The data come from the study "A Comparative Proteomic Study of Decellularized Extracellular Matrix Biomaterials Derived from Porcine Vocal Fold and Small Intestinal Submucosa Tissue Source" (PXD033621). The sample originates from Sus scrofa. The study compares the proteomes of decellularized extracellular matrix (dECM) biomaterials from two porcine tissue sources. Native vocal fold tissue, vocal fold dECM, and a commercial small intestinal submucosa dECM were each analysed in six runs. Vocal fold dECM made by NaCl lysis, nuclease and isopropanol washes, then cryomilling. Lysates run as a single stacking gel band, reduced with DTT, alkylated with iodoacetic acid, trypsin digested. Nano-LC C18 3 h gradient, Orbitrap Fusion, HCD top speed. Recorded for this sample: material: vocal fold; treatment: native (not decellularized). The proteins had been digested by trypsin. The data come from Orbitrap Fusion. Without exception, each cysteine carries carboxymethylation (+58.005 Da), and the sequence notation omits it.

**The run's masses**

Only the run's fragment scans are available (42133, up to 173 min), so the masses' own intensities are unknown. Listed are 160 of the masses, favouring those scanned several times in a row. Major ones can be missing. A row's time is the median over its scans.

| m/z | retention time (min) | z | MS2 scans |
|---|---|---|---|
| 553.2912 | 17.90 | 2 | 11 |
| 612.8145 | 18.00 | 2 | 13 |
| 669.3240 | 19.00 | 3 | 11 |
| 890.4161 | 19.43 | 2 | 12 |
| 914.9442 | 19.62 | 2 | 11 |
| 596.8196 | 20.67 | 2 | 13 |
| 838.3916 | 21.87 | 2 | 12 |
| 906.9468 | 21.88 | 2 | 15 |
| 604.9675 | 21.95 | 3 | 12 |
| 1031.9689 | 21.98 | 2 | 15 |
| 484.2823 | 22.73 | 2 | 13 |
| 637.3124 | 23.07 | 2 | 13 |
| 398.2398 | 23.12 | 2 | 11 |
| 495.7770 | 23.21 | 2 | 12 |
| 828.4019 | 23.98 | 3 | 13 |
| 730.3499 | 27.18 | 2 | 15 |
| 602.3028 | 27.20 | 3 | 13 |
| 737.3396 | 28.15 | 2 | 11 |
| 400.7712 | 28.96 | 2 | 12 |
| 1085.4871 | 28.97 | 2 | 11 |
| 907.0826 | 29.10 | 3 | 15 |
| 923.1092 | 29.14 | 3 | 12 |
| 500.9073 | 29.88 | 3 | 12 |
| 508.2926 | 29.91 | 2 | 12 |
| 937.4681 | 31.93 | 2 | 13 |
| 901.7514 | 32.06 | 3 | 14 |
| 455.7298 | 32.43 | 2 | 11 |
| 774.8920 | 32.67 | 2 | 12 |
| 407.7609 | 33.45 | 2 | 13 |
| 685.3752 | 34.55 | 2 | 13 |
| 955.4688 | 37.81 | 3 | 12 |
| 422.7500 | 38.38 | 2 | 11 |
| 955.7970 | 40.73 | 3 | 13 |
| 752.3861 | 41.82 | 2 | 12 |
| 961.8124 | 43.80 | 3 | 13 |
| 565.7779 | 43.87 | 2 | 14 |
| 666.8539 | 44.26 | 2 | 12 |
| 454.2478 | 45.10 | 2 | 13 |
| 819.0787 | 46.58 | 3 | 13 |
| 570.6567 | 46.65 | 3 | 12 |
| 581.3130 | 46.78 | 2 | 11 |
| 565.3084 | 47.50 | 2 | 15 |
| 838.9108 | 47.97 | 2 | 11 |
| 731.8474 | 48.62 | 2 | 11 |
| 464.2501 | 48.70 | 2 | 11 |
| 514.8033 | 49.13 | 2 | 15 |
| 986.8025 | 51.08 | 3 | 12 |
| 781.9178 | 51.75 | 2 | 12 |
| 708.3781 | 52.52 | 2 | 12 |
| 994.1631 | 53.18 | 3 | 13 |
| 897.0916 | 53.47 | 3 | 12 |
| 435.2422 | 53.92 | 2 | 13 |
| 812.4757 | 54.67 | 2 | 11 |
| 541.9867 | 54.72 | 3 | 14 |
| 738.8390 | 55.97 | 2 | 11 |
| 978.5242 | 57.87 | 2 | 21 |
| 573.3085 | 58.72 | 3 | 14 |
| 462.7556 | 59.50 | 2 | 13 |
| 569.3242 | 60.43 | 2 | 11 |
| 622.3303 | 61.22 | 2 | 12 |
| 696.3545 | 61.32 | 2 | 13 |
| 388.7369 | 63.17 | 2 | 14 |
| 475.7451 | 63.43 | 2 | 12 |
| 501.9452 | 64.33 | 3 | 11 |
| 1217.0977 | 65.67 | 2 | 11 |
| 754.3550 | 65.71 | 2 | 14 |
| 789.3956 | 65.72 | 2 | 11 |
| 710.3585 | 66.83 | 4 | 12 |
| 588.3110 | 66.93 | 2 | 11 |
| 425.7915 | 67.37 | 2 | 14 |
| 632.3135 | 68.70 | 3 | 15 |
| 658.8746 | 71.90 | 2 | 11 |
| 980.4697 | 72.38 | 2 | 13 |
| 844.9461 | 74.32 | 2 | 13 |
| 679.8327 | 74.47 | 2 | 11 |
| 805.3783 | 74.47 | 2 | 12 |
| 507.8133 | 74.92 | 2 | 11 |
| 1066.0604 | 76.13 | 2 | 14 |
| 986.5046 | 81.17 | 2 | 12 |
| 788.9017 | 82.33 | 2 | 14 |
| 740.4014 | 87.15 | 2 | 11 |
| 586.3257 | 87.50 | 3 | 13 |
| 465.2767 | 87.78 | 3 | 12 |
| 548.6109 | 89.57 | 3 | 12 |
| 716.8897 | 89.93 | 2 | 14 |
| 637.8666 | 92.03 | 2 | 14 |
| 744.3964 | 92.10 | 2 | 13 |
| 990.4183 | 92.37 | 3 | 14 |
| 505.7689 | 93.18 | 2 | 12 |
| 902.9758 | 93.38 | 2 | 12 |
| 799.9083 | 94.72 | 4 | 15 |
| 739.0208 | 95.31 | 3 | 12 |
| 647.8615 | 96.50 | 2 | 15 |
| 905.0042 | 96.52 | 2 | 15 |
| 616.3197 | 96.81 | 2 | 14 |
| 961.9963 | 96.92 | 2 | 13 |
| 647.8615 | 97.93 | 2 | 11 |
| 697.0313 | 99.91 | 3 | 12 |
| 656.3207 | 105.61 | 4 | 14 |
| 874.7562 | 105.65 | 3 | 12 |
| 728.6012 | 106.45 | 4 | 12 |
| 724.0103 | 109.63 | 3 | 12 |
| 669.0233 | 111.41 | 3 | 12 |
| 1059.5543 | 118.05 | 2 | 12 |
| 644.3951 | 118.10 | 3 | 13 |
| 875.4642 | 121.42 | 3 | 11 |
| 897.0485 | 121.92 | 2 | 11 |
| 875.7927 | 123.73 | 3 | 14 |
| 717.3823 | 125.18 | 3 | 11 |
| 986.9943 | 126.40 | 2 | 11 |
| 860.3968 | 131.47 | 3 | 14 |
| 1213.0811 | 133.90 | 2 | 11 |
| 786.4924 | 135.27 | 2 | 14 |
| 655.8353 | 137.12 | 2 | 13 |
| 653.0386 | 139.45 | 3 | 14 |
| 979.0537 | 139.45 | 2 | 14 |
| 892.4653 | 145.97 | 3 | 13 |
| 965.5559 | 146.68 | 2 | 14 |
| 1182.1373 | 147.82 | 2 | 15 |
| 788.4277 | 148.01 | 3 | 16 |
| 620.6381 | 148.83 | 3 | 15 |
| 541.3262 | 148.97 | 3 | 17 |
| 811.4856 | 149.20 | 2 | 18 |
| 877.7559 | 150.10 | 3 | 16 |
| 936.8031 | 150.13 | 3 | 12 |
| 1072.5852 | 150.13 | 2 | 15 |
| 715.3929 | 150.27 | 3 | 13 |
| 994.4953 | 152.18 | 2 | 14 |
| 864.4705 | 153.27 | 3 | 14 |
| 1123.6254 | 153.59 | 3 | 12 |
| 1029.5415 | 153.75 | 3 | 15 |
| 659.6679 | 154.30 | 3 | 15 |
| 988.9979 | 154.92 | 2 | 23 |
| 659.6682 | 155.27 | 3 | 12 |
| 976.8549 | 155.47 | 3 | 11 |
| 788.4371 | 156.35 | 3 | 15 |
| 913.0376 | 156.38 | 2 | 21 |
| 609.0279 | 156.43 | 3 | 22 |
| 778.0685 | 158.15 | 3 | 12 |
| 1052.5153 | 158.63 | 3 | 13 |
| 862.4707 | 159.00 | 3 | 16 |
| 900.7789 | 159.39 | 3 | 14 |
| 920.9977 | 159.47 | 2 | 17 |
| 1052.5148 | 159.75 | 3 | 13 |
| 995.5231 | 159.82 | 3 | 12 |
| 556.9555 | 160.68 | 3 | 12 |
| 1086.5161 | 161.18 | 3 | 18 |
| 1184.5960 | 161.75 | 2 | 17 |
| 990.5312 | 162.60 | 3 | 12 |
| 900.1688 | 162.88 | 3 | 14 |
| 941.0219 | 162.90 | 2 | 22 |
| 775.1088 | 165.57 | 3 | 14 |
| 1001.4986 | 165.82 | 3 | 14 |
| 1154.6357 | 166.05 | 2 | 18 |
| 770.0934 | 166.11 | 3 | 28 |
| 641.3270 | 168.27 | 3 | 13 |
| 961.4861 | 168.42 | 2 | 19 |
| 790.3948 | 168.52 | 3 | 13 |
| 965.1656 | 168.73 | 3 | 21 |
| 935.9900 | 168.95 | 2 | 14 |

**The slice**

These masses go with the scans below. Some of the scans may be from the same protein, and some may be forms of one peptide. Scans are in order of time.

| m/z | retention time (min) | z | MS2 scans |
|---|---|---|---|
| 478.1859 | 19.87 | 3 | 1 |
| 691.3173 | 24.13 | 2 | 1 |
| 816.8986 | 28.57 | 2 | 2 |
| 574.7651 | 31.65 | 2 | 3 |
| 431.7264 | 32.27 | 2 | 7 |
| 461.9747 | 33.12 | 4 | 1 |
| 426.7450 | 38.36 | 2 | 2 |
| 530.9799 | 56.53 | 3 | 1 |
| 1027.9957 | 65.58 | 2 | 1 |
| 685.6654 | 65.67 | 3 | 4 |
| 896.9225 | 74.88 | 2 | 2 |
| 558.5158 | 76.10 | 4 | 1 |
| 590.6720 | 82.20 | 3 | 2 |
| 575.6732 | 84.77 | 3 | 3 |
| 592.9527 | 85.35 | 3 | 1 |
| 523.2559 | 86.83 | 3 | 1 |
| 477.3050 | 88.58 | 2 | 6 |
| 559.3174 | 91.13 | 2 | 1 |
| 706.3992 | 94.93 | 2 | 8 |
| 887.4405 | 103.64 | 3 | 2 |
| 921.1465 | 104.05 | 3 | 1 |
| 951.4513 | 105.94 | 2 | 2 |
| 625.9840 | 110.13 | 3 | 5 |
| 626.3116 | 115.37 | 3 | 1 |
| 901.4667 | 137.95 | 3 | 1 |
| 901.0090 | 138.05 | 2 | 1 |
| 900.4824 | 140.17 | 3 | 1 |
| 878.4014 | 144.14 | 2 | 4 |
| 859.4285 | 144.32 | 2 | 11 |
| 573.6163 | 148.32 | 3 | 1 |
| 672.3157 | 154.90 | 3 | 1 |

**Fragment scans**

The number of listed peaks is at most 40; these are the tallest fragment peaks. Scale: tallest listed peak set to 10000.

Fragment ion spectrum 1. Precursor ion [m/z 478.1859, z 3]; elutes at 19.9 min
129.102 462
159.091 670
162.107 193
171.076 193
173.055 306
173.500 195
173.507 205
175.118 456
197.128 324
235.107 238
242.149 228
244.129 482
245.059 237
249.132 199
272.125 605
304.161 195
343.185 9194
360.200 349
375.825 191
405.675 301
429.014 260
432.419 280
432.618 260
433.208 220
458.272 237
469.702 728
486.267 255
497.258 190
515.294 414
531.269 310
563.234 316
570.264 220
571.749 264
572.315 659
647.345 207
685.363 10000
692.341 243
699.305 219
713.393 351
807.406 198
Candidates, best first:
#1 ECWEQEHEER (fairly confident, 90%)
Fragment assignments: 159.091 -> W immonium; 175.118 -> y1; 304.161 -> y2; 405.675 -> y6-NH3²⁺; 433.208 -> y3; 469.702 -> y7-H2O²⁺; 563.234 -> y8-NH3²⁺; 570.264 -> y4; 571.749 -> y8²⁺; 699.305 -> y5

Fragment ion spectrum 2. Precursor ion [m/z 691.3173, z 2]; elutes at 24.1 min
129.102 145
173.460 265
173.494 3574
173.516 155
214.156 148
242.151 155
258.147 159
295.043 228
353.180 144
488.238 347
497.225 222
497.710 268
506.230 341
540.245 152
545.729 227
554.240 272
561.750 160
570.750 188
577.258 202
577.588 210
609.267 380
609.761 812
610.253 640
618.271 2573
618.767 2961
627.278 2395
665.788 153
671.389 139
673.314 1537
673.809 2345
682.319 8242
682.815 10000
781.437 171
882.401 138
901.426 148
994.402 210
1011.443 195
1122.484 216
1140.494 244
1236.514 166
Candidates, best first:
#1 QLEEEQQALQK, carrying a calcium ion in place of two protons (+37.947 Da) at an undetermined site (tentative, 40%)
Fragment assignments: 129.102 -> y1-H2O; 214.156 -> a2; 242.151 -> b2; 258.147 -> y2-NH3; 353.180 -> b3-H2O; 497.225 -> y8-H2O²⁺; 497.710 -> y8-NH3²⁺; 506.230 -> y8²⁺; 561.750 -> y9-H2O²⁺; 570.750 -> y9²⁺; 618.767 -> y10-NH3²⁺; 682.319 -> parent-H2O²⁺; 682.815 -> parent-NH3²⁺; 882.401 -> y7; 1011.443 -> y8; 1122.484 -> y9-H2O; 1140.494 -> y9

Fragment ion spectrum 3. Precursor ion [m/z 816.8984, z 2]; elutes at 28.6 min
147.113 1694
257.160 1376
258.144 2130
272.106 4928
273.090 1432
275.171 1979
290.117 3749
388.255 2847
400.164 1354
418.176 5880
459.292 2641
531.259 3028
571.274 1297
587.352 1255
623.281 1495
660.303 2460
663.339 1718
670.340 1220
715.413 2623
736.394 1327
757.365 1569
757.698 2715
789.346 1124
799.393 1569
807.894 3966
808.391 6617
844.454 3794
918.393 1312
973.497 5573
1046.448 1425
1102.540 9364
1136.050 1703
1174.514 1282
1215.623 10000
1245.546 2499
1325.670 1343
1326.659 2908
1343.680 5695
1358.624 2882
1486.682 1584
Candidates, best first:
#1 CKQLEEEQQALQK (confident, 99%)
Fragment assignments: 147.113 -> y1; 257.160 -> y2-H2O; 258.144 -> y2-NH3; 272.106 -> b2-H2O; 273.090 -> b2-NH3; 275.171 -> y2; 290.117 -> b2; 388.255 -> y3; 400.164 -> b3-H2O; 418.176 -> b3; 459.292 -> y4; 531.259 -> b4; 587.352 -> y5; 623.281 -> b10²⁺; 660.303 -> b5; 663.339 -> y11-H2O²⁺; 715.413 -> y6; 736.394 -> y12²⁺; 789.346 -> b6; 807.894 -> parent-H2O²⁺; 808.391 -> parent-NH3²⁺; 844.454 -> y7; 918.393 -> b7; 973.497 -> y8; 1046.448 -> b8; 1102.540 -> y9; 1174.514 -> b9; 1215.623 -> y10; 1245.546 -> b10; 1325.670 -> y11-H2O; 1326.659 -> y11-NH3; 1343.680 -> y11; 1358.624 -> b11; 1486.682 -> b12

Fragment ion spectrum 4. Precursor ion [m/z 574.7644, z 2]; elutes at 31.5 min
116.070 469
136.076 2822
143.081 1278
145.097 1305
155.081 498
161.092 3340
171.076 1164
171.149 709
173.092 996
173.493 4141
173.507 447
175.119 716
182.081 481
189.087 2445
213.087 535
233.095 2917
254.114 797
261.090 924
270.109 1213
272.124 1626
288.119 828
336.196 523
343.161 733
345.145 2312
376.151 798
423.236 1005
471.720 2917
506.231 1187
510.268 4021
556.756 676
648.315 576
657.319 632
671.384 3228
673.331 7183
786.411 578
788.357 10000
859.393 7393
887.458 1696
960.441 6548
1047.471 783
Candidates, best first:
#1 TSTADYSTFR (confident, 99%)
Fragment assignments: 136.076 -> Y immonium; 145.097 -> int. TA-CO; 155.081 -> int. TA-H2O; 161.092 -> a2; 171.076 -> b2-H2O; 173.092 -> int. TA; 175.119 -> y1; 189.087 -> b2; 270.109 -> int. TAD-H2O; 272.124 -> b3-H2O; 288.119 -> int. TAD; 343.161 -> b4-H2O; 423.236 -> y3; 471.720 -> y8-H2O²⁺; 510.268 -> y4; 673.331 -> y5; 788.357 -> y6; 859.393 -> y7; 960.441 -> y8; 1047.471 -> y9

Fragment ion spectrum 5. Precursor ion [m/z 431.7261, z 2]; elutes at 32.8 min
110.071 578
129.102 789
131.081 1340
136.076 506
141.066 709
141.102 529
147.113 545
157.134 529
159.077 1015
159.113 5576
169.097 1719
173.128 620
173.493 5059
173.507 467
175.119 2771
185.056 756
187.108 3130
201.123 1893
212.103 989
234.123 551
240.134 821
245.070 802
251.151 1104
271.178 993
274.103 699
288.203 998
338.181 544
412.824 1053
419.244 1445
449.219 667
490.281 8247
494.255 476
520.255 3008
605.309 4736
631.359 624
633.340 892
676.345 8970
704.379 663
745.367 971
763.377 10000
Candidates, best first:
#1 VSADAMLR (confident, 99%)
Fragment assignments: 159.113 -> a2; 169.097 -> b2-H2O; 175.119 -> y1; 187.108 -> b2; 240.134 -> b3-H2O; 271.178 -> y2-NH3; 274.103 -> int. SAD; 288.203 -> y2; 419.244 -> y3; 490.281 -> y4; 605.309 -> y5; 676.345 -> y6; 745.367 -> y7-H2O; 763.377 -> y7
Further peaks fit a co-eluting peptide: GTAIAICR [z=2] - 159.077 -> b2; 449.219 -> y3; 520.255 -> y4; 633.340 -> y5; 704.379 -> y6

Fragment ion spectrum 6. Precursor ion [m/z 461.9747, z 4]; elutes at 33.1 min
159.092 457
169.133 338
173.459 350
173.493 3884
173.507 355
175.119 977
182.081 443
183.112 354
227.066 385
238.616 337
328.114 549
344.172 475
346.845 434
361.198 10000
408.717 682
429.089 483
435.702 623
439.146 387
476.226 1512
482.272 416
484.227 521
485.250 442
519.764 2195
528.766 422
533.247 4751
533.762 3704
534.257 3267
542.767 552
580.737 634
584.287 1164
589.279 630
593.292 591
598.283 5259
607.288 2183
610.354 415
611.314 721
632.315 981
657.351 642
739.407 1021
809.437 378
Candidates, best first:
#1 EDTEKERPVEVGDWR (fairly confident, 90%)
Fragment assignments: 159.092 -> W immonium; 175.119 -> y1; 227.066 -> b2-H2O; 238.616 -> y3²⁺; 328.114 -> b3-H2O; 344.172 -> y2-NH3; 361.198 -> y2; 435.702 -> b7-H2O²⁺; 476.226 -> y3; 482.272 -> int. ERPV; 484.227 -> b8-H2O²⁺; 533.247 -> y4; 533.762 -> b9-H2O²⁺; 534.257 -> b9-NH3²⁺; 542.767 -> b9²⁺; 598.283 -> b10-H2O²⁺; 607.288 -> b10²⁺; 632.315 -> y5

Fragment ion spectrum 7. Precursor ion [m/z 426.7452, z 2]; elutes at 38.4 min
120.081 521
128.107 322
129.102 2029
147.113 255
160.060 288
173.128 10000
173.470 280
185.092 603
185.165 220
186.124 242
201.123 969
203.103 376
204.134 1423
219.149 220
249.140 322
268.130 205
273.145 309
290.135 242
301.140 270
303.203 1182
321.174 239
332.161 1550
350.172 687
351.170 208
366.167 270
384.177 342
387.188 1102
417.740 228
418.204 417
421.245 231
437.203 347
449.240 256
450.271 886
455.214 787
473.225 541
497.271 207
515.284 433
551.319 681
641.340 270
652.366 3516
Candidates, best first:
#1 TVTFLSGK (fairly confident, 95%)
Fragment assignments: 120.081 -> F immonium; 129.102 -> y1-H2O; 147.113 -> y1; 173.128 -> a2; 186.124 -> y2-H2O; 201.123 -> b2; 204.134 -> y2; 417.740 -> parent-H2O²⁺; 421.245 -> a4; 449.240 -> b4; 551.319 -> y5; 652.366 -> y6

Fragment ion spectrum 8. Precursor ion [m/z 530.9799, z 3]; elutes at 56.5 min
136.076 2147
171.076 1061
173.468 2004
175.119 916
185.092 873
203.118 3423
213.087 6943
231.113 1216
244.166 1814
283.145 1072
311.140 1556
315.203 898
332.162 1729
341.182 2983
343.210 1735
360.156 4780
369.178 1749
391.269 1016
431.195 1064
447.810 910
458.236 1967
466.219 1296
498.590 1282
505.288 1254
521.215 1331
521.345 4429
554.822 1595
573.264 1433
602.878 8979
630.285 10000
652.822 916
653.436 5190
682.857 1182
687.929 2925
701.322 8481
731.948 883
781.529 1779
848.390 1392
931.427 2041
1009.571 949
Candidates, best first:
#1 ESGLYFIKPLKAPK (confident, 99%)
Fragment assignments: 136.076 -> Y immonium; 244.166 -> y2; 315.203 -> y3; 369.178 -> b4-H2O; 391.269 -> y7²⁺; 447.810 -> y8²⁺; 521.345 -> y9²⁺; 602.878 -> y10²⁺; 653.436 -> y6; 687.929 -> y12²⁺; 781.529 -> y7

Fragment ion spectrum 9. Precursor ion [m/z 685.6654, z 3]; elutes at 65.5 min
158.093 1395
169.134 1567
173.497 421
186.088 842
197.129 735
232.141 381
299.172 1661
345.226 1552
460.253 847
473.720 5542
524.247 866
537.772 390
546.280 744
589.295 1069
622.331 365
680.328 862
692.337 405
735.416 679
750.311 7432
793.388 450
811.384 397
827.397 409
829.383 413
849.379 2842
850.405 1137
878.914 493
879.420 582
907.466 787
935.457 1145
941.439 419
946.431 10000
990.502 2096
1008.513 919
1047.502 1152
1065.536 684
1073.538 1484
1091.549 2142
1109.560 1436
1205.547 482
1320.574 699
Candidates, best first:
#1 NALVSHLDGTTPVCEDIGR (confident, 99%)
Fragment assignments: 158.093 -> a2; 169.134 -> int. PV-CO; 186.088 -> b2; 197.129 -> int. PV; 232.141 -> y2; 299.172 -> b3; 345.226 -> y3; 460.253 -> y4; 473.720 -> y8²⁺; 524.247 -> y9²⁺; 546.280 -> b11-H2O²⁺; 589.295 -> y5; 622.331 -> b6; 735.416 -> b7; 750.311 -> y6; 829.383 -> y15²⁺; 849.379 -> y7; 878.914 -> y16²⁺; 879.420 -> y16²⁺ iso1; 907.466 -> b9; 935.457 -> y17²⁺; 946.431 -> y8; 990.502 -> b10-H2O; 1008.513 -> b10; 1091.549 -> b11-H2O; 1109.560 -> b11; 1205.547 -> y11; 1320.574 -> y12

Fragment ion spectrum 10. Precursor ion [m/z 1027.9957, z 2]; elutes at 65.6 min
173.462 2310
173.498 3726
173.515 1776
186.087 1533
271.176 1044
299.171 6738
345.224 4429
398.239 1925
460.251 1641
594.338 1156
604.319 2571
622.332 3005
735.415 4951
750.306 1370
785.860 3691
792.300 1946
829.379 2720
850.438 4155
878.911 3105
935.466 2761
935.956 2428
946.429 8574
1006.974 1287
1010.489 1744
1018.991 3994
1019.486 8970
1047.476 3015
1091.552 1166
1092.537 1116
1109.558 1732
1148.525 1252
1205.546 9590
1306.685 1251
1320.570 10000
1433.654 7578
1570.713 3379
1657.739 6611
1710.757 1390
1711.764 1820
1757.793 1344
Same neutral mass as scan 9, in a different charge state and at about the same time. Recurring here: scan 9's y3, y4, y6, y8, y11, y12, y15²⁺ and y16²⁺.
Candidates, best first:
#1 NALVSHLDGTTPVCEDIGR (confident, 99%)
Fragment assignments: 186.087 -> b2; 271.176 -> a3; 299.171 -> b3; 345.224 -> y3; 398.239 -> b4; 460.251 -> y4; 594.338 -> a6; 604.319 -> b6-H2O; 622.332 -> b6; 735.415 -> b7; 750.306 -> y6; 785.860 -> y14²⁺; 829.379 -> y15²⁺; 850.438 -> b8; 878.911 -> y16²⁺; 946.429 -> y8; 1018.991 -> parent-H2O²⁺; 1019.486 -> parent-NH3²⁺; 1047.476 -> y9; 1091.552 -> b11-H2O; 1092.537 -> b11-NH3; 1109.558 -> b11; 1148.525 -> y10; 1205.546 -> y11; 1320.570 -> y12; 1433.654 -> y13; 1570.713 -> y14; 1657.739 -> y15; 1710.757 -> b16; 1711.764 -> b16 iso1

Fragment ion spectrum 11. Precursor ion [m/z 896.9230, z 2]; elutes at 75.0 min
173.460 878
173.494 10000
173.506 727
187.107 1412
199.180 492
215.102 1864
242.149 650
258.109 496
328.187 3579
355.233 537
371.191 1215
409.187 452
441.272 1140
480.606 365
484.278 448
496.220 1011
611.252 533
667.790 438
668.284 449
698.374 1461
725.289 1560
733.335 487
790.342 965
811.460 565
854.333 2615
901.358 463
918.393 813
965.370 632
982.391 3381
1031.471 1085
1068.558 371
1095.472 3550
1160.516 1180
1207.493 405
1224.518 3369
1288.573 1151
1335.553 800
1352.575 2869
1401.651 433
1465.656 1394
Candidates, best first:
#1 DVILQELQENDSSM[Oxidation]R (confident, 99%)
Fragment assignments: 187.107 -> a2; 215.102 -> b2; 242.149 -> int. LQ; 258.109 -> int. QE; 328.187 -> b3; 355.233 -> int. ILQ; 371.191 -> int. LQE; 409.187 -> y3; 441.272 -> b4; 484.278 -> int. ILQE; 496.220 -> y4; 611.252 -> y5; 667.790 -> y11-H2O²⁺; 668.284 -> y11-NH3²⁺; 698.374 -> b6; 725.289 -> y6; 733.335 -> y12²⁺; 811.460 -> b7; 854.333 -> y7; 918.393 -> y8-CH4SO; 965.370 -> y8-NH3; 982.391 -> y8; 1031.471 -> y9-CH4SO; 1068.558 -> b9; 1095.472 -> y9; 1160.516 -> y10-CH4SO; 1207.493 -> y10-NH3; 1224.518 -> y10; 1288.573 -> y11-CH4SO; 1335.553 -> y11-NH3; 1352.575 -> y11; 1465.656 -> y12

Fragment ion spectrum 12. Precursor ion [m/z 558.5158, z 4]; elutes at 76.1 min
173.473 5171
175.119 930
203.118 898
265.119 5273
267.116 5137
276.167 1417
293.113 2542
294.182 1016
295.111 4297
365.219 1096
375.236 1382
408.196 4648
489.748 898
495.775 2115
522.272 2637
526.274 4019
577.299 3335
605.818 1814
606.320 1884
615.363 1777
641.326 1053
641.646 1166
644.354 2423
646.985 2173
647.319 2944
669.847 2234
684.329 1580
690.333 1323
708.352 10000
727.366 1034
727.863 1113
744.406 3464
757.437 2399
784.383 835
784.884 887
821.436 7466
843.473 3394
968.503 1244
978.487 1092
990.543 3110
Candidates, best first:
#1 YENEKNN[Deamidated]GAGYFVEHLAFK (fairly confident, 90%)
#2 YENEKN[Deamidated]NGAGYFVEHLAFK (doubtful, 5%)
Localization is not certain.
Fragment assignments, assuming the first: 265.119 -> a2; 293.113 -> b2; 294.182 -> y2; 365.219 -> y3; 495.775 -> y8²⁺; 605.818 -> y10²⁺; 606.320 -> y10²⁺ iso1; 615.363 -> y5; 646.985 -> y17³⁺; 647.319 -> y17³⁺ iso1; 669.847 -> y12²⁺; 727.366 -> y13²⁺; 727.863 -> y13²⁺ iso1; 744.406 -> y6; 784.383 -> y14²⁺; 784.884 -> y14²⁺ iso1; 843.473 -> y7; 990.543 -> y8

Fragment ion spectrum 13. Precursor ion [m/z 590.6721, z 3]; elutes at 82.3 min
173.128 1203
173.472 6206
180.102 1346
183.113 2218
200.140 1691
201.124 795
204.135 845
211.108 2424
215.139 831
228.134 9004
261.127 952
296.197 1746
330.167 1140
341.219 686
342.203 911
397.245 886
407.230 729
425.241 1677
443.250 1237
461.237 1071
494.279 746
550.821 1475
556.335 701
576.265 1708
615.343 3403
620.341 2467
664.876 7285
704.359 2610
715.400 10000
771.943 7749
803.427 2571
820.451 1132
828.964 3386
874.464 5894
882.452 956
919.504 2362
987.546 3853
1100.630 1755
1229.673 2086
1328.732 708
Candidates, best first:
#1 LNITVELLAVKDEQGK (confident, 99%)
Fragment assignments: 173.128 -> int. TV-CO; 183.113 -> int. TV-H2O; 200.140 -> a2; 201.124 -> int. TV; 204.135 -> y2; 211.108 -> b2-NH3; 215.139 -> int. IT; 228.134 -> b2; 330.167 -> int. TVE; 341.219 -> b3; 342.203 -> int. VEL; 425.241 -> b4-NH3; 443.250 -> int. ITVE; 461.237 -> y4; 494.279 -> y9²⁺; 550.821 -> y10²⁺; 576.265 -> y5; 615.343 -> y11²⁺; 664.876 -> y12²⁺; 704.359 -> y6; 715.400 -> y13²⁺; 771.943 -> y14²⁺; 803.427 -> y7; 820.451 -> y15-NH3²⁺; 828.964 -> y15²⁺; 874.464 -> y8; 987.546 -> y9; 1100.630 -> y10; 1229.673 -> y11

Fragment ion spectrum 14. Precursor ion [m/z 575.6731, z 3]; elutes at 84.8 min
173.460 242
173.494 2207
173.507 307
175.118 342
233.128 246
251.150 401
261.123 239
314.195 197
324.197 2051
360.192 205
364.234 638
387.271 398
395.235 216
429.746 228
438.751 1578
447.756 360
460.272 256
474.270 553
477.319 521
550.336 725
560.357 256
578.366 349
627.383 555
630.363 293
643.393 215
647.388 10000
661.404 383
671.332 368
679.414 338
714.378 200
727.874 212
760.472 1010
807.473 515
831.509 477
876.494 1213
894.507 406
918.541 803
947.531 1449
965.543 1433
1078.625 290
Candidates, best first:
#1 IHLITTQSAIPYVLR (confident, 99%)
Fragment assignments: 175.118 -> y1; 233.128 -> int. PY-CO; 251.150 -> b2; 261.123 -> int. PY; 324.197 -> y5²⁺; 360.192 -> int. PYV; 364.234 -> b3; 387.271 -> y3; 395.235 -> b7-H2O²⁺; 438.751 -> b8-H2O²⁺; 447.756 -> b8²⁺; 474.270 -> b9-H2O²⁺; 477.319 -> b4; 550.336 -> y4; 560.357 -> b5-H2O; 578.366 -> b5; 630.363 -> y5-NH3; 647.388 -> y5; 661.404 -> b6-H2O; 679.414 -> b6; 760.472 -> y6; 807.473 -> b7; 831.509 -> y7; 876.494 -> b8-H2O; 894.507 -> b8; 918.541 -> y8; 947.531 -> b9-H2O; 965.543 -> b9; 1078.625 -> b10

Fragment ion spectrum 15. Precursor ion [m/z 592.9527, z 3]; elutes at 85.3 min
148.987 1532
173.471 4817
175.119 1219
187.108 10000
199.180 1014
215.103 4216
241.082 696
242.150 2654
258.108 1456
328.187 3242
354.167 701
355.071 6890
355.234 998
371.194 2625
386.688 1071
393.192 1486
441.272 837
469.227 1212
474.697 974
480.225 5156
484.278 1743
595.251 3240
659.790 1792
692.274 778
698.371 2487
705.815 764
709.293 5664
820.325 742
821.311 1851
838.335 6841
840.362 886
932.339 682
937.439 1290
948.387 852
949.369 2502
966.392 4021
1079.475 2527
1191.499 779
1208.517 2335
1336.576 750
Relative to scan 11, this peptide measures about 16.00 Da lighter. Shared peaks include that scan's b2, b3, b4 and b6. Moved by the same mass: scan 11's y3 to 393.192, y4 to 480.225, y5 to 595.251, y6 to 709.293, y7 to 838.335.
Candidates, best first:
#1 DVILQELQENDSSMR (confident, 99%)
Fragment assignments: 175.119 -> y1; 187.108 -> a2; 215.103 -> b2; 242.150 -> int. LQ; 258.108 -> int. QE; 328.187 -> b3; 355.234 -> int. ILQ; 371.194 -> int. LQE; 393.192 -> y3; 441.272 -> b4; 474.697 -> y8-H2O²⁺; 480.225 -> y4; 484.278 -> int. ILQE; 595.251 -> y5; 659.790 -> y11-H2O²⁺; 692.274 -> y6-NH3; 698.371 -> b6; 709.293 -> y6; 820.325 -> y7-H2O; 821.311 -> y7-NH3; 838.335 -> y7; 948.387 -> y8-H2O; 949.369 -> y8-NH3; 966.392 -> y8; 1079.475 -> y9; 1191.499 -> y10-NH3; 1208.517 -> y10; 1336.576 -> y11

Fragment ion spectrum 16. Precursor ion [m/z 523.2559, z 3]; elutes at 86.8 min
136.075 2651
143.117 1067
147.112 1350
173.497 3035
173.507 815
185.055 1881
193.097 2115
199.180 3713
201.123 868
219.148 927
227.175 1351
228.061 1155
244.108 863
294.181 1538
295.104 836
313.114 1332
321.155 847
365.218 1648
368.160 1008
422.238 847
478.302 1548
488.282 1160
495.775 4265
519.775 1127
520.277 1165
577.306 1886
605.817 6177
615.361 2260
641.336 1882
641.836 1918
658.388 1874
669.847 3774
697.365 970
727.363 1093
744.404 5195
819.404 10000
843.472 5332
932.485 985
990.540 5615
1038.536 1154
Relative to scan 12, the neutral mass is about 663.29 Da lighter. The peaks in common include that scan's y5, y6, y7, y8, y8²⁺, y10²⁺, y12²⁺ and y13²⁺.
Candidates, best first:
#1 NN[Deamidated]GAGYFVEHLAFK (fairly confident, 95%)
Fragment assignments: 136.075 -> Y immonium; 147.112 -> y1; 294.181 -> y2; 365.218 -> y3; 368.160 -> int. GYF; 422.238 -> y7²⁺; 478.302 -> y4; 495.775 -> y8²⁺; 577.306 -> y9²⁺; 605.817 -> y10²⁺; 615.361 -> y5; 641.336 -> y11²⁺; 641.836 -> y11²⁺ iso1; 669.847 -> y12²⁺; 727.363 -> y13²⁺; 744.404 -> y6; 843.472 -> y7; 990.540 -> y8

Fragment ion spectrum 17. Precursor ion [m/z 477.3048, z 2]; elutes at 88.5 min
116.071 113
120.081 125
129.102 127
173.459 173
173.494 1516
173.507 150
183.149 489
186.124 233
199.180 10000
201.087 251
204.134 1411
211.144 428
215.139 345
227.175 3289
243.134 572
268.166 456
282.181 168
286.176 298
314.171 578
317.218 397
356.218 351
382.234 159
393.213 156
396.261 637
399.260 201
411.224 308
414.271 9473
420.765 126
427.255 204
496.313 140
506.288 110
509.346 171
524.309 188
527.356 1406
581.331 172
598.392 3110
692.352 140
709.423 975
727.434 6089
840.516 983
Candidates, best first:
#1 LLEALPLGK (confident, 99%)
Fragment assignments: 129.102 -> y1-H2O; 183.149 -> int. LP-CO; 186.124 -> y2-H2O; 199.180 -> a2; 201.087 -> int. EA; 204.134 -> y2; 211.144 -> int. LP; 215.139 -> int. LE-CO; 227.175 -> b2; 243.134 -> int. LE; 268.166 -> int. PLG; 282.181 -> int. ALP; 314.171 -> int. LEA; 317.218 -> y3; 356.218 -> b3; 396.261 -> y4-H2O; 399.260 -> a4; 411.224 -> int. EALP; 414.271 -> y4; 420.765 -> y8²⁺; 427.255 -> b4; 527.356 -> y5; 598.392 -> y6; 709.423 -> y7-H2O; 727.434 -> y7; 840.516 -> y8

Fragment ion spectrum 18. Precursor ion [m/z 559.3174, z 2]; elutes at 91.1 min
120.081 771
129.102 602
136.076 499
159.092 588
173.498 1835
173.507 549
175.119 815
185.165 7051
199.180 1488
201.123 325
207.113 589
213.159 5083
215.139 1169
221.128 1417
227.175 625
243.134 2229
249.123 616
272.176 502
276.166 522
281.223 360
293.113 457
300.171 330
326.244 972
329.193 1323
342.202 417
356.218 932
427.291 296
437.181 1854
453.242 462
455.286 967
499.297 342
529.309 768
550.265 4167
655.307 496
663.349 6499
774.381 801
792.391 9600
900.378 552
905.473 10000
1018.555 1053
Candidates, best first:
#1 VLIEILCTR (confident, 99%)
Fragment assignments: 175.119 -> y1; 185.165 -> a2; 199.180 -> int. LI-CO; 213.159 -> b2; 215.139 -> int. IE-CO; 227.175 -> int. LI; 243.134 -> int. IE; 276.166 -> y2; 326.244 -> b3; 356.218 -> int. LIE; 427.291 -> a4; 437.181 -> y3; 453.242 -> y7²⁺; 455.286 -> b4; 550.265 -> y4; 663.349 -> y5; 774.381 -> y6-H2O; 792.391 -> y6; 905.473 -> y7; 1018.555 -> y8

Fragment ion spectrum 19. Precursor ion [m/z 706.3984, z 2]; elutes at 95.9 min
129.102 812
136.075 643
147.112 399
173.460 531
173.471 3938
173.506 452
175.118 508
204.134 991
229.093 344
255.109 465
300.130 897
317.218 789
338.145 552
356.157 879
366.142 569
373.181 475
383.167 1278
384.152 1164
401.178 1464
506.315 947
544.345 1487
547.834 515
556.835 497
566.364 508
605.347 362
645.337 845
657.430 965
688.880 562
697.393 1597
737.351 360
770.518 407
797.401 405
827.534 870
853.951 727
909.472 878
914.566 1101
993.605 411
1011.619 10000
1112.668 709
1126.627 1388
Candidates, best first:
#1 AGGNTPSGLLGGLLGK (confident, 99%)
Fragment assignments: 129.102 -> y1-H2O; 147.112 -> y1; 204.134 -> y2; 229.093 -> int. GGN; 300.130 -> b4; 317.218 -> y3; 373.181 -> a5; 383.167 -> b5-H2O; 384.152 -> b5-NH3; 401.178 -> b5; 506.315 -> y11²⁺; 544.345 -> y6; 547.834 -> y12-H2O²⁺; 556.835 -> y12²⁺; 605.347 -> y13-NH3²⁺; 657.430 -> y7; 697.393 -> parent-H2O²⁺; 737.351 -> b9-H2O; 770.518 -> y8; 827.534 -> y9; 914.566 -> y10; 993.605 -> y11-H2O; 1011.619 -> y11; 1112.668 -> y12

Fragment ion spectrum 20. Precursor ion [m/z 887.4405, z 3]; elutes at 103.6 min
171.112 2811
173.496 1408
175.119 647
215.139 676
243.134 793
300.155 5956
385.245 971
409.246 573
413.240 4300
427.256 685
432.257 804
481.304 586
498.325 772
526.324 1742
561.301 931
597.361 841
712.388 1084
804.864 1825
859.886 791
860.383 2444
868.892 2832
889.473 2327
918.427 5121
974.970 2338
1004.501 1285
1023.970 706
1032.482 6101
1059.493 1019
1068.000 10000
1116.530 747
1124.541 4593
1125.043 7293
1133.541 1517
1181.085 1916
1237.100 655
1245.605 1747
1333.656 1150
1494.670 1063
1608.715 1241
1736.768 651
Candidates, best first:
#1 AVELLADIVQNCSLEDSQIEKER (confident, 99%)
Fragment assignments: 171.112 -> b2; 175.119 -> y1; 215.139 -> int. EL-CO; 243.134 -> int. EL; 300.155 -> b3; 385.245 -> a4; 413.240 -> b4; 427.256 -> int. ELLA; 432.257 -> y3; 498.325 -> a5; 526.324 -> b5; 561.301 -> y4; 597.361 -> b6; 712.388 -> b7; 804.864 -> y13²⁺; 859.886 -> y14-H2O²⁺; 860.383 -> y14-NH3²⁺; 868.892 -> y14²⁺; 889.473 -> y7; 918.427 -> y15²⁺; 974.970 -> y16²⁺; 1004.501 -> y8; 1023.970 -> y17-NH3²⁺; 1032.482 -> y17²⁺; 1059.493 -> y18-NH3²⁺; 1068.000 -> y18²⁺; 1124.541 -> y19²⁺; 1125.043 -> y19²⁺ iso1; 1133.541 -> y9; 1181.085 -> y20²⁺; 1237.100 -> y21-NH3²⁺; 1245.605 -> y21²⁺; 1333.656 -> y11; 1494.670 -> y12; 1608.715 -> y13; 1736.768 -> y14

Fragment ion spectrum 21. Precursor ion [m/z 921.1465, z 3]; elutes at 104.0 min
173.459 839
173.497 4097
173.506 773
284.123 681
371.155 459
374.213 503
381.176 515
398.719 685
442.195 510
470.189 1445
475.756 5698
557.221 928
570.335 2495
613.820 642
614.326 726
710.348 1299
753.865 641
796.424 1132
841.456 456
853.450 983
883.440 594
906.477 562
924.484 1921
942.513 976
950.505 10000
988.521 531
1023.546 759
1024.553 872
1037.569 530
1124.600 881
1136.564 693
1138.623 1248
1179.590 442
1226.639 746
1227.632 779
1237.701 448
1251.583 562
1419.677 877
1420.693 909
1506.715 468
Candidates, best first:
#1 VLLSLAEDTLTVSPADGEPGPEPVAQR (fairly confident, 90%)
Fragment assignments: 284.123 -> int. PAD; 371.155 -> int. SPAD; 374.213 -> y3; 381.176 -> int. EPGP; 398.719 -> y7²⁺; 470.189 -> int. PADGE; 475.756 -> y9²⁺; 570.335 -> y5; 710.348 -> y14²⁺; 753.865 -> y15²⁺; 796.424 -> y7; 841.456 -> b8; 853.450 -> y8; 942.513 -> b9; 950.505 -> y9; 1136.564 -> y11; 1138.623 -> b11-H2O; 1237.701 -> b12-H2O; 1251.583 -> y12; 1419.677 -> y14; 1506.715 -> y15

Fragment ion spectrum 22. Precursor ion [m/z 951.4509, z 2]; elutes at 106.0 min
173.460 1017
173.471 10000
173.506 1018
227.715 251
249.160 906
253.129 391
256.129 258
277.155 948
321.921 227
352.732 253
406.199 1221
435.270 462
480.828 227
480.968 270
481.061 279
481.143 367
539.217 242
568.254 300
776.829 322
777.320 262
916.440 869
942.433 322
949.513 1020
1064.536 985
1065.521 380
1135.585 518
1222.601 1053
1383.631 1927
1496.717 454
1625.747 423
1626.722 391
Candidates, best first:
#1 YLEICSADGQDTLFLR (confident, 99%)
Fragment assignments: 249.160 -> a2; 277.155 -> b2; 406.199 -> b3; 435.270 -> y3; 942.433 -> parent-H2O²⁺; 949.513 -> y8; 1064.536 -> y9; 1135.585 -> y10; 1222.601 -> y11; 1383.631 -> y12; 1496.717 -> y13; 1625.747 -> y14

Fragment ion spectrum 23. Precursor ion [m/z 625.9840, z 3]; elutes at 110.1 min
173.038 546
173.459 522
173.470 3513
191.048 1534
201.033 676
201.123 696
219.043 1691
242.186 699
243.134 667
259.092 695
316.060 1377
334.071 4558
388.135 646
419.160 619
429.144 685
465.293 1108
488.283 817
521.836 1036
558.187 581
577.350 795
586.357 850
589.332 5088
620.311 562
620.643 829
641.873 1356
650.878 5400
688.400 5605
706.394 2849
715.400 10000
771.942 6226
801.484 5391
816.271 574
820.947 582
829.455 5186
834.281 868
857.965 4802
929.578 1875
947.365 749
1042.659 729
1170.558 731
Candidates, best first:
#1 CGDLEEELKIVTNNLK (confident, 99%)
Fragment assignments: 191.048 -> a2; 201.033 -> b2-H2O; 201.123 -> int. VT; 219.043 -> b2; 242.186 -> y2-H2O; 243.134 -> int. LE; 259.092 -> int. EE; 316.060 -> b3-H2O; 334.071 -> b3; 388.135 -> int. EEE; 429.144 -> b4-H2O; 465.293 -> y8²⁺; 488.283 -> y4; 521.836 -> y9²⁺; 558.187 -> b5-H2O; 577.350 -> y10-H2O²⁺; 586.357 -> y10²⁺; 589.332 -> y5; 620.311 -> parent-NH3³⁺; 620.643 -> parent-NH3³⁺ iso1; 641.873 -> y11-H2O²⁺; 650.878 -> y11²⁺; 688.400 -> y6; 706.394 -> y12-H2O²⁺; 715.400 -> y12²⁺; 771.942 -> y13²⁺; 801.484 -> y7; 816.271 -> b7-H2O; 820.947 -> y14-NH3²⁺; 829.455 -> y14²⁺; 834.281 -> b7; 857.965 -> y15²⁺; 929.578 -> y8; 947.365 -> b8; 1042.659 -> y9

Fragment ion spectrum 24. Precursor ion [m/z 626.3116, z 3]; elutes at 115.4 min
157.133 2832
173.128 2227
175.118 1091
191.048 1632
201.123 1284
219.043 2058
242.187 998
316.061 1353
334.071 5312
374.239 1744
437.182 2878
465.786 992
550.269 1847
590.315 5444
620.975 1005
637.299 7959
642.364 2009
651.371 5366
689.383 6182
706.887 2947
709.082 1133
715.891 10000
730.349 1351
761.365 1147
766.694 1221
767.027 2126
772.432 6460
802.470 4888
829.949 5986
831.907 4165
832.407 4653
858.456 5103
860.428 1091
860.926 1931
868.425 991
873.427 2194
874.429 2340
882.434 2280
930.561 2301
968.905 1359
Against scan 23, the neutral mass is about 0.98 Da heavier. Recurring here: that scan's b2 and b3. Moved by the same mass, divided by the ion's charge: scan 23's y5 to 590.315, y6 to 689.383, y7 to 802.470, y8 to 930.561, y8²⁺ to 465.786.
Candidates, best first:
#1 CGDLEEELKIVTN[Deamidated]NLK (fairly confident, 95%)
Fragment assignments: 173.128 -> int. VT-CO; 191.048 -> a2; 201.123 -> int. VT; 219.043 -> b2; 242.187 -> y2-H2O; 316.061 -> b3-H2O; 334.071 -> b3; 374.239 -> y3; 465.786 -> y8²⁺; 590.315 -> y5; 642.364 -> y11-H2O²⁺; 651.371 -> y11²⁺; 689.383 -> y6; 706.887 -> y12-H2O²⁺; 715.891 -> y12²⁺; 772.432 -> y13²⁺; 802.470 -> y7; 829.949 -> y14²⁺; 858.456 -> y15²⁺; 930.561 -> y8

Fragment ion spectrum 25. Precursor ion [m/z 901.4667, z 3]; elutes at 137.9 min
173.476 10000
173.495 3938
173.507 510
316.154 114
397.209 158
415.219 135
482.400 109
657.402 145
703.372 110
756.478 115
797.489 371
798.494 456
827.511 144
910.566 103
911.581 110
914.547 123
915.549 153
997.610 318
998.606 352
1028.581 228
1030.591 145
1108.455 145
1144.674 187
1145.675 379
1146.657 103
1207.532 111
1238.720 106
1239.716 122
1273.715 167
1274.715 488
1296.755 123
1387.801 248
Candidates, best first:
#1 VYVNQVCEDVLSGPLNSAVQLAGLR (fairly confident, 90%)
Fragment assignments: 657.402 -> y6; 703.372 -> b6; 756.478 -> y7; 827.511 -> y8; 914.547 -> y9; 1028.581 -> y10; 1108.455 -> b9; 1207.532 -> b10; 1238.720 -> y12; 1239.716 -> y12 iso1
Further peaks fit a co-eluting peptide: LDSVIEFSIPDALLIR [z=2] - 415.219 -> b4; 797.489 -> y7; 910.566 -> y8; 1144.674 -> y10; 1273.715 -> y11

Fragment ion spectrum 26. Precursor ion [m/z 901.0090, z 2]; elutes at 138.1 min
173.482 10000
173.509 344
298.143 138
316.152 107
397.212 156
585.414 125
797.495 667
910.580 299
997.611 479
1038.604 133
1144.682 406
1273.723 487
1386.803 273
Candidates, best first:
#1 LDSVIEFSIPDALLIR (confident, 99%)
Fragment assignments: 298.143 -> b3-H2O; 316.152 -> b3; 397.212 -> b4-H2O; 585.414 -> y5; 797.495 -> y7; 910.580 -> y8; 997.611 -> y9; 1144.682 -> y10; 1273.723 -> y11; 1386.803 -> y12

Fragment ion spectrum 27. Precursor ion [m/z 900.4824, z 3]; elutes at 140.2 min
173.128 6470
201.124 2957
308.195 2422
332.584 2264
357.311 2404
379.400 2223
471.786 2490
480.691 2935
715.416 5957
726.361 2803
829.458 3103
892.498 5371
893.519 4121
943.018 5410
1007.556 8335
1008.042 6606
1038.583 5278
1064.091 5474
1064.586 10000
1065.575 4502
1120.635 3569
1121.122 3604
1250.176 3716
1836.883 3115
Candidates, best first: none found

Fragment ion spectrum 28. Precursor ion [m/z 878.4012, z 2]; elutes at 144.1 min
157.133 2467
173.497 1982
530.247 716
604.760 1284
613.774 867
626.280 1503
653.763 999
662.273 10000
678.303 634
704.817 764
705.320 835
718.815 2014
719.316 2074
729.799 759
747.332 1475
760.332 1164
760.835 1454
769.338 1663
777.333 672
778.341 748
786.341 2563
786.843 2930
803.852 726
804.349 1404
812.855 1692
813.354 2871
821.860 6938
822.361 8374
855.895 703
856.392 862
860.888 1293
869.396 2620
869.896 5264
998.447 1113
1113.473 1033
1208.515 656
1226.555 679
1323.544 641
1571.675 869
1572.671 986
Candidates, best first:
#1 AISEELDNALNDITSL and a calcium ion in place of two protons (+37.947 Da), position not fixed by the fragments (tentative, 40%)
Fragment assignments: 157.133 -> a2; 530.247 -> b5; 869.396 -> parent-H2O²⁺; 869.896 -> parent-NH3²⁺; 998.447 -> y9; 1113.473 -> y10; 1226.555 -> y11; 1323.544 -> b12; 1571.675 -> y14; 1572.671 -> y14 iso1

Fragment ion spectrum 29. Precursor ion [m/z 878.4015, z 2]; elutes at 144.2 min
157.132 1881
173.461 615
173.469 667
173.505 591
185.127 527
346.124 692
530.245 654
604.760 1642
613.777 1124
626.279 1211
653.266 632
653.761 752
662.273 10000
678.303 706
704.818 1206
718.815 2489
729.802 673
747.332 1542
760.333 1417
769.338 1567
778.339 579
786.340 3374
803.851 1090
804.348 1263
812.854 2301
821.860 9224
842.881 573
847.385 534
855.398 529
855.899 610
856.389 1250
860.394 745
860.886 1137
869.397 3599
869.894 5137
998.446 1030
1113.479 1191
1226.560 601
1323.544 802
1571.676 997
Candidates, best first:
#1 AISEELDNALNDITSL + a calcium ion in place of two protons (+37.947 Da) (site open) (tentative, 40%)
Fragment assignments: 157.132 -> a2; 185.127 -> b2; 346.124 -> int. SEE; 530.245 -> b5; 869.397 -> parent-H2O²⁺; 869.894 -> parent-NH3²⁺; 1113.479 -> y10; 1226.560 -> y11; 1323.544 -> b12; 1571.676 -> y14

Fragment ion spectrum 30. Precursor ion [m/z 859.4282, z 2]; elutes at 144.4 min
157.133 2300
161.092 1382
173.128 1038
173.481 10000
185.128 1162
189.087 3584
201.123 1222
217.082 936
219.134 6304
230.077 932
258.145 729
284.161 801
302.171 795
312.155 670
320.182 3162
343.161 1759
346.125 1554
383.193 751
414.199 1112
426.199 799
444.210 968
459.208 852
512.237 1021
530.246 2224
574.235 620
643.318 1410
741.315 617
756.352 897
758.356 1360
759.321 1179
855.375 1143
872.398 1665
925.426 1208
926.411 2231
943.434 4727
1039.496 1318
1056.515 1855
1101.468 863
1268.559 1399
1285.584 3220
Candidates, best first:
#1 AISEELDNALNDITSL (confident, 99%)
Fragment assignments: 157.133 -> a2; 161.092 -> int. TS-CO; 185.128 -> b2; 189.087 -> int. TS; 201.123 -> y2-H2O; 217.082 -> int. SE; 219.134 -> y2; 230.077 -> int. DN; 302.171 -> y3-H2O; 320.182 -> y3; 343.161 -> int. LDN; 346.125 -> int. SEE; 383.193 -> b4-H2O; 414.199 -> int. LDNA; 444.210 -> int. NDIT; 459.208 -> int. ISEE; 512.237 -> b5-H2O; 530.246 -> b5; 758.356 -> b7; 855.375 -> b8-NH3; 872.398 -> b8; 925.426 -> b9-H2O; 926.411 -> b9-NH3; 943.434 -> b9; 1039.496 -> b10-NH3; 1056.515 -> b10; 1268.559 -> b12-NH3; 1285.584 -> b12

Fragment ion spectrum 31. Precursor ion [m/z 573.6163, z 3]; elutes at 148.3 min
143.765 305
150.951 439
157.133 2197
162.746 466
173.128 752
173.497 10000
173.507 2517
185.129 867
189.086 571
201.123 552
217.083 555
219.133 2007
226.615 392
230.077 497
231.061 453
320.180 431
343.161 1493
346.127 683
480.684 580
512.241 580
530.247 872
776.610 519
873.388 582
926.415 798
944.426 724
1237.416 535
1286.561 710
Relative to scan 30, the neutral mass is about 0.99 Da heavier. Shared peaks include that scan's b2, b5, y2 and y3. Shifted by that mass: scan 30's b8 to 873.388, b9 to 944.426, b12 to 1286.561.
Candidates, best first:
#1 AISEELDN[Deamidated]ALNDITSL (fairly confident, 85%)
Fragment assignments: 157.133 -> a2; 185.129 -> b2; 201.123 -> y2-H2O; 219.133 -> y2; 320.180 -> y3; 343.161 -> int. LND; 346.127 -> int. SEE; 512.241 -> b5-H2O; 530.247 -> b5; 873.388 -> b8; 926.415 -> b9-H2O; 944.426 -> b9; 1286.561 -> b12

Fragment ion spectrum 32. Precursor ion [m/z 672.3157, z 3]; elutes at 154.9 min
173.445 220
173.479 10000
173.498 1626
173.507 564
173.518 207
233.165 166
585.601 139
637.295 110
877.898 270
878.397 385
Candidates, best first: no confident match

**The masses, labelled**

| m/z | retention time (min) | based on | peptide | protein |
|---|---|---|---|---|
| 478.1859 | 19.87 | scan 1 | ECWEQEHEER | TNNI1 |
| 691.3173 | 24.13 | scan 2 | QLEEEQQALQK plus a calcium ion in place of two protons (+37.947 Da), site not determined (only a guess) | TPM2, if the peptide is right |
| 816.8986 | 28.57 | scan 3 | CKQLEEEQQALQK | TPM2 |
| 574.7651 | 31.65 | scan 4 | TSTADYSTFR | FGG |
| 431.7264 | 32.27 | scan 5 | VSADAMLR | TNNI1 |
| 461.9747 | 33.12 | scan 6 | EDTEKERPVEVGDWR | TNNI1 |
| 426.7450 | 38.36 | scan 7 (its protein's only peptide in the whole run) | TVTFLSGK | NR1D2 (rests on one peptide) |
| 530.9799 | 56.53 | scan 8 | ESGLYFIKPLKAPK | FGG |
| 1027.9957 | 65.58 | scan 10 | NALVSHLDGTTPVCEDIGR | UQCRC1 |
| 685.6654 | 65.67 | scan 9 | NALVSHLDGTTPVCEDIGR | UQCRC1 |
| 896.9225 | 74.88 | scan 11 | DVILQELQENDSSM[Oxidation]R | UQCRC1 |
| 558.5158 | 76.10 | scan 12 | YENEKNN[Deamidated]GAGYFVEHLAFK (site uncertain) | UQCRC1 |
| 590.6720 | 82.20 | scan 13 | LNITVELLAVKDEQGK | BPIFA1 |
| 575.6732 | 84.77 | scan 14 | IHLITTQSAIPYVLR | FGG |
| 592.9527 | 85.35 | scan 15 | DVILQELQENDSSMR | UQCRC1 |
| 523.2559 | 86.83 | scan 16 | NN[Deamidated]GAGYFVEHLAFK | UQCRC1 |
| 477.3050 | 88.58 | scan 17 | LLEALPLGK | BPIFA1 |
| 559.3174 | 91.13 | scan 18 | VLIEILCTR | ANXA7 |
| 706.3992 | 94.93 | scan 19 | AGGNTPSGLLGGLLGK | BPIFA1 |
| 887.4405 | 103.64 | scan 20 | AVELLADIVQNCSLEDSQIEKER | UQCRC1 |
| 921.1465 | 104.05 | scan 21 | VLLSLAEDTLTVSPADGEPGPEPVAQR | SNTA1 |
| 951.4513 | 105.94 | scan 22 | YLEICSADGQDTLFLR | SNTA1 |
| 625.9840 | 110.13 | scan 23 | CGDLEEELKIVTNNLK | TPM2 |
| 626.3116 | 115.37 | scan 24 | CGDLEEELKIVTN[Deamidated]NLK | TPM2 |
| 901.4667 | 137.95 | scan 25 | VYVNQVCEDVLSGPLNSAVQLAGLR | ARMC10 |
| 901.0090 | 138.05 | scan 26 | LDSVIEFSIPDALLIR | AK2 |
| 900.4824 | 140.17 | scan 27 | not assigned | - |
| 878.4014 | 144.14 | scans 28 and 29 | AISEELDNALNDITSL + a calcium ion in place of two protons (+37.947 Da) (site open) (only a guess) | TPM2, if the peptide is right |
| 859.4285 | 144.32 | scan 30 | AISEELDNALNDITSL | TPM2 |
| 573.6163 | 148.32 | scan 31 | AISEELDN[Deamidated]ALNDITSL | TPM2 |
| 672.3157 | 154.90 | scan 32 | not assigned | - |

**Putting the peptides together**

- Scans 1, 5 and 6: 3 peptides of Troponin I, cardiac muscle (TNNI1, A0A8D0PVN4). These scans cover residues 148-157, 238-245 and 268-282 of its 307 residues.
- Scans 3, 23, 24, 30 and 31: 3 peptides of Tropomyosin 2 (TPM2, A0A8D0X948). These scans cover residues 111-123, 265-280 and 344-359 of its 359 residues. Scans 2, 28 and 29 may belong here too.
- Scans 4, 8 and 14: 3 peptides of Fibrinogen gamma chain (FGG, A0A8D1JIK3). These scans cover residues 190-203, 260-274 and 284-293 of its 454 residues.
- Scans 9, 10, 11, 12, 15, 16 and 20: 5 peptides of Cytochrome b-c1 complex subunit 1, mitochondrial (UQCRC1, A0A8D1W7V9). These scans cover residues 82-100, 144-181 and 444-462 of its 527 residues.
- Scans 13, 17 and 19: 3 peptides of BPI fold-containing family A member 1 (BPIFA1, Q5XW65). These scans cover residues 20-28, 73-88 and 150-165 of its 249 residues.
- Scans 21 and 22: 2 peptides of Alpha-1-syntrophin (SNTA1, A0A8D1HFF0). These scans cover residues 31-57 and 235-250 of its 1071 residues.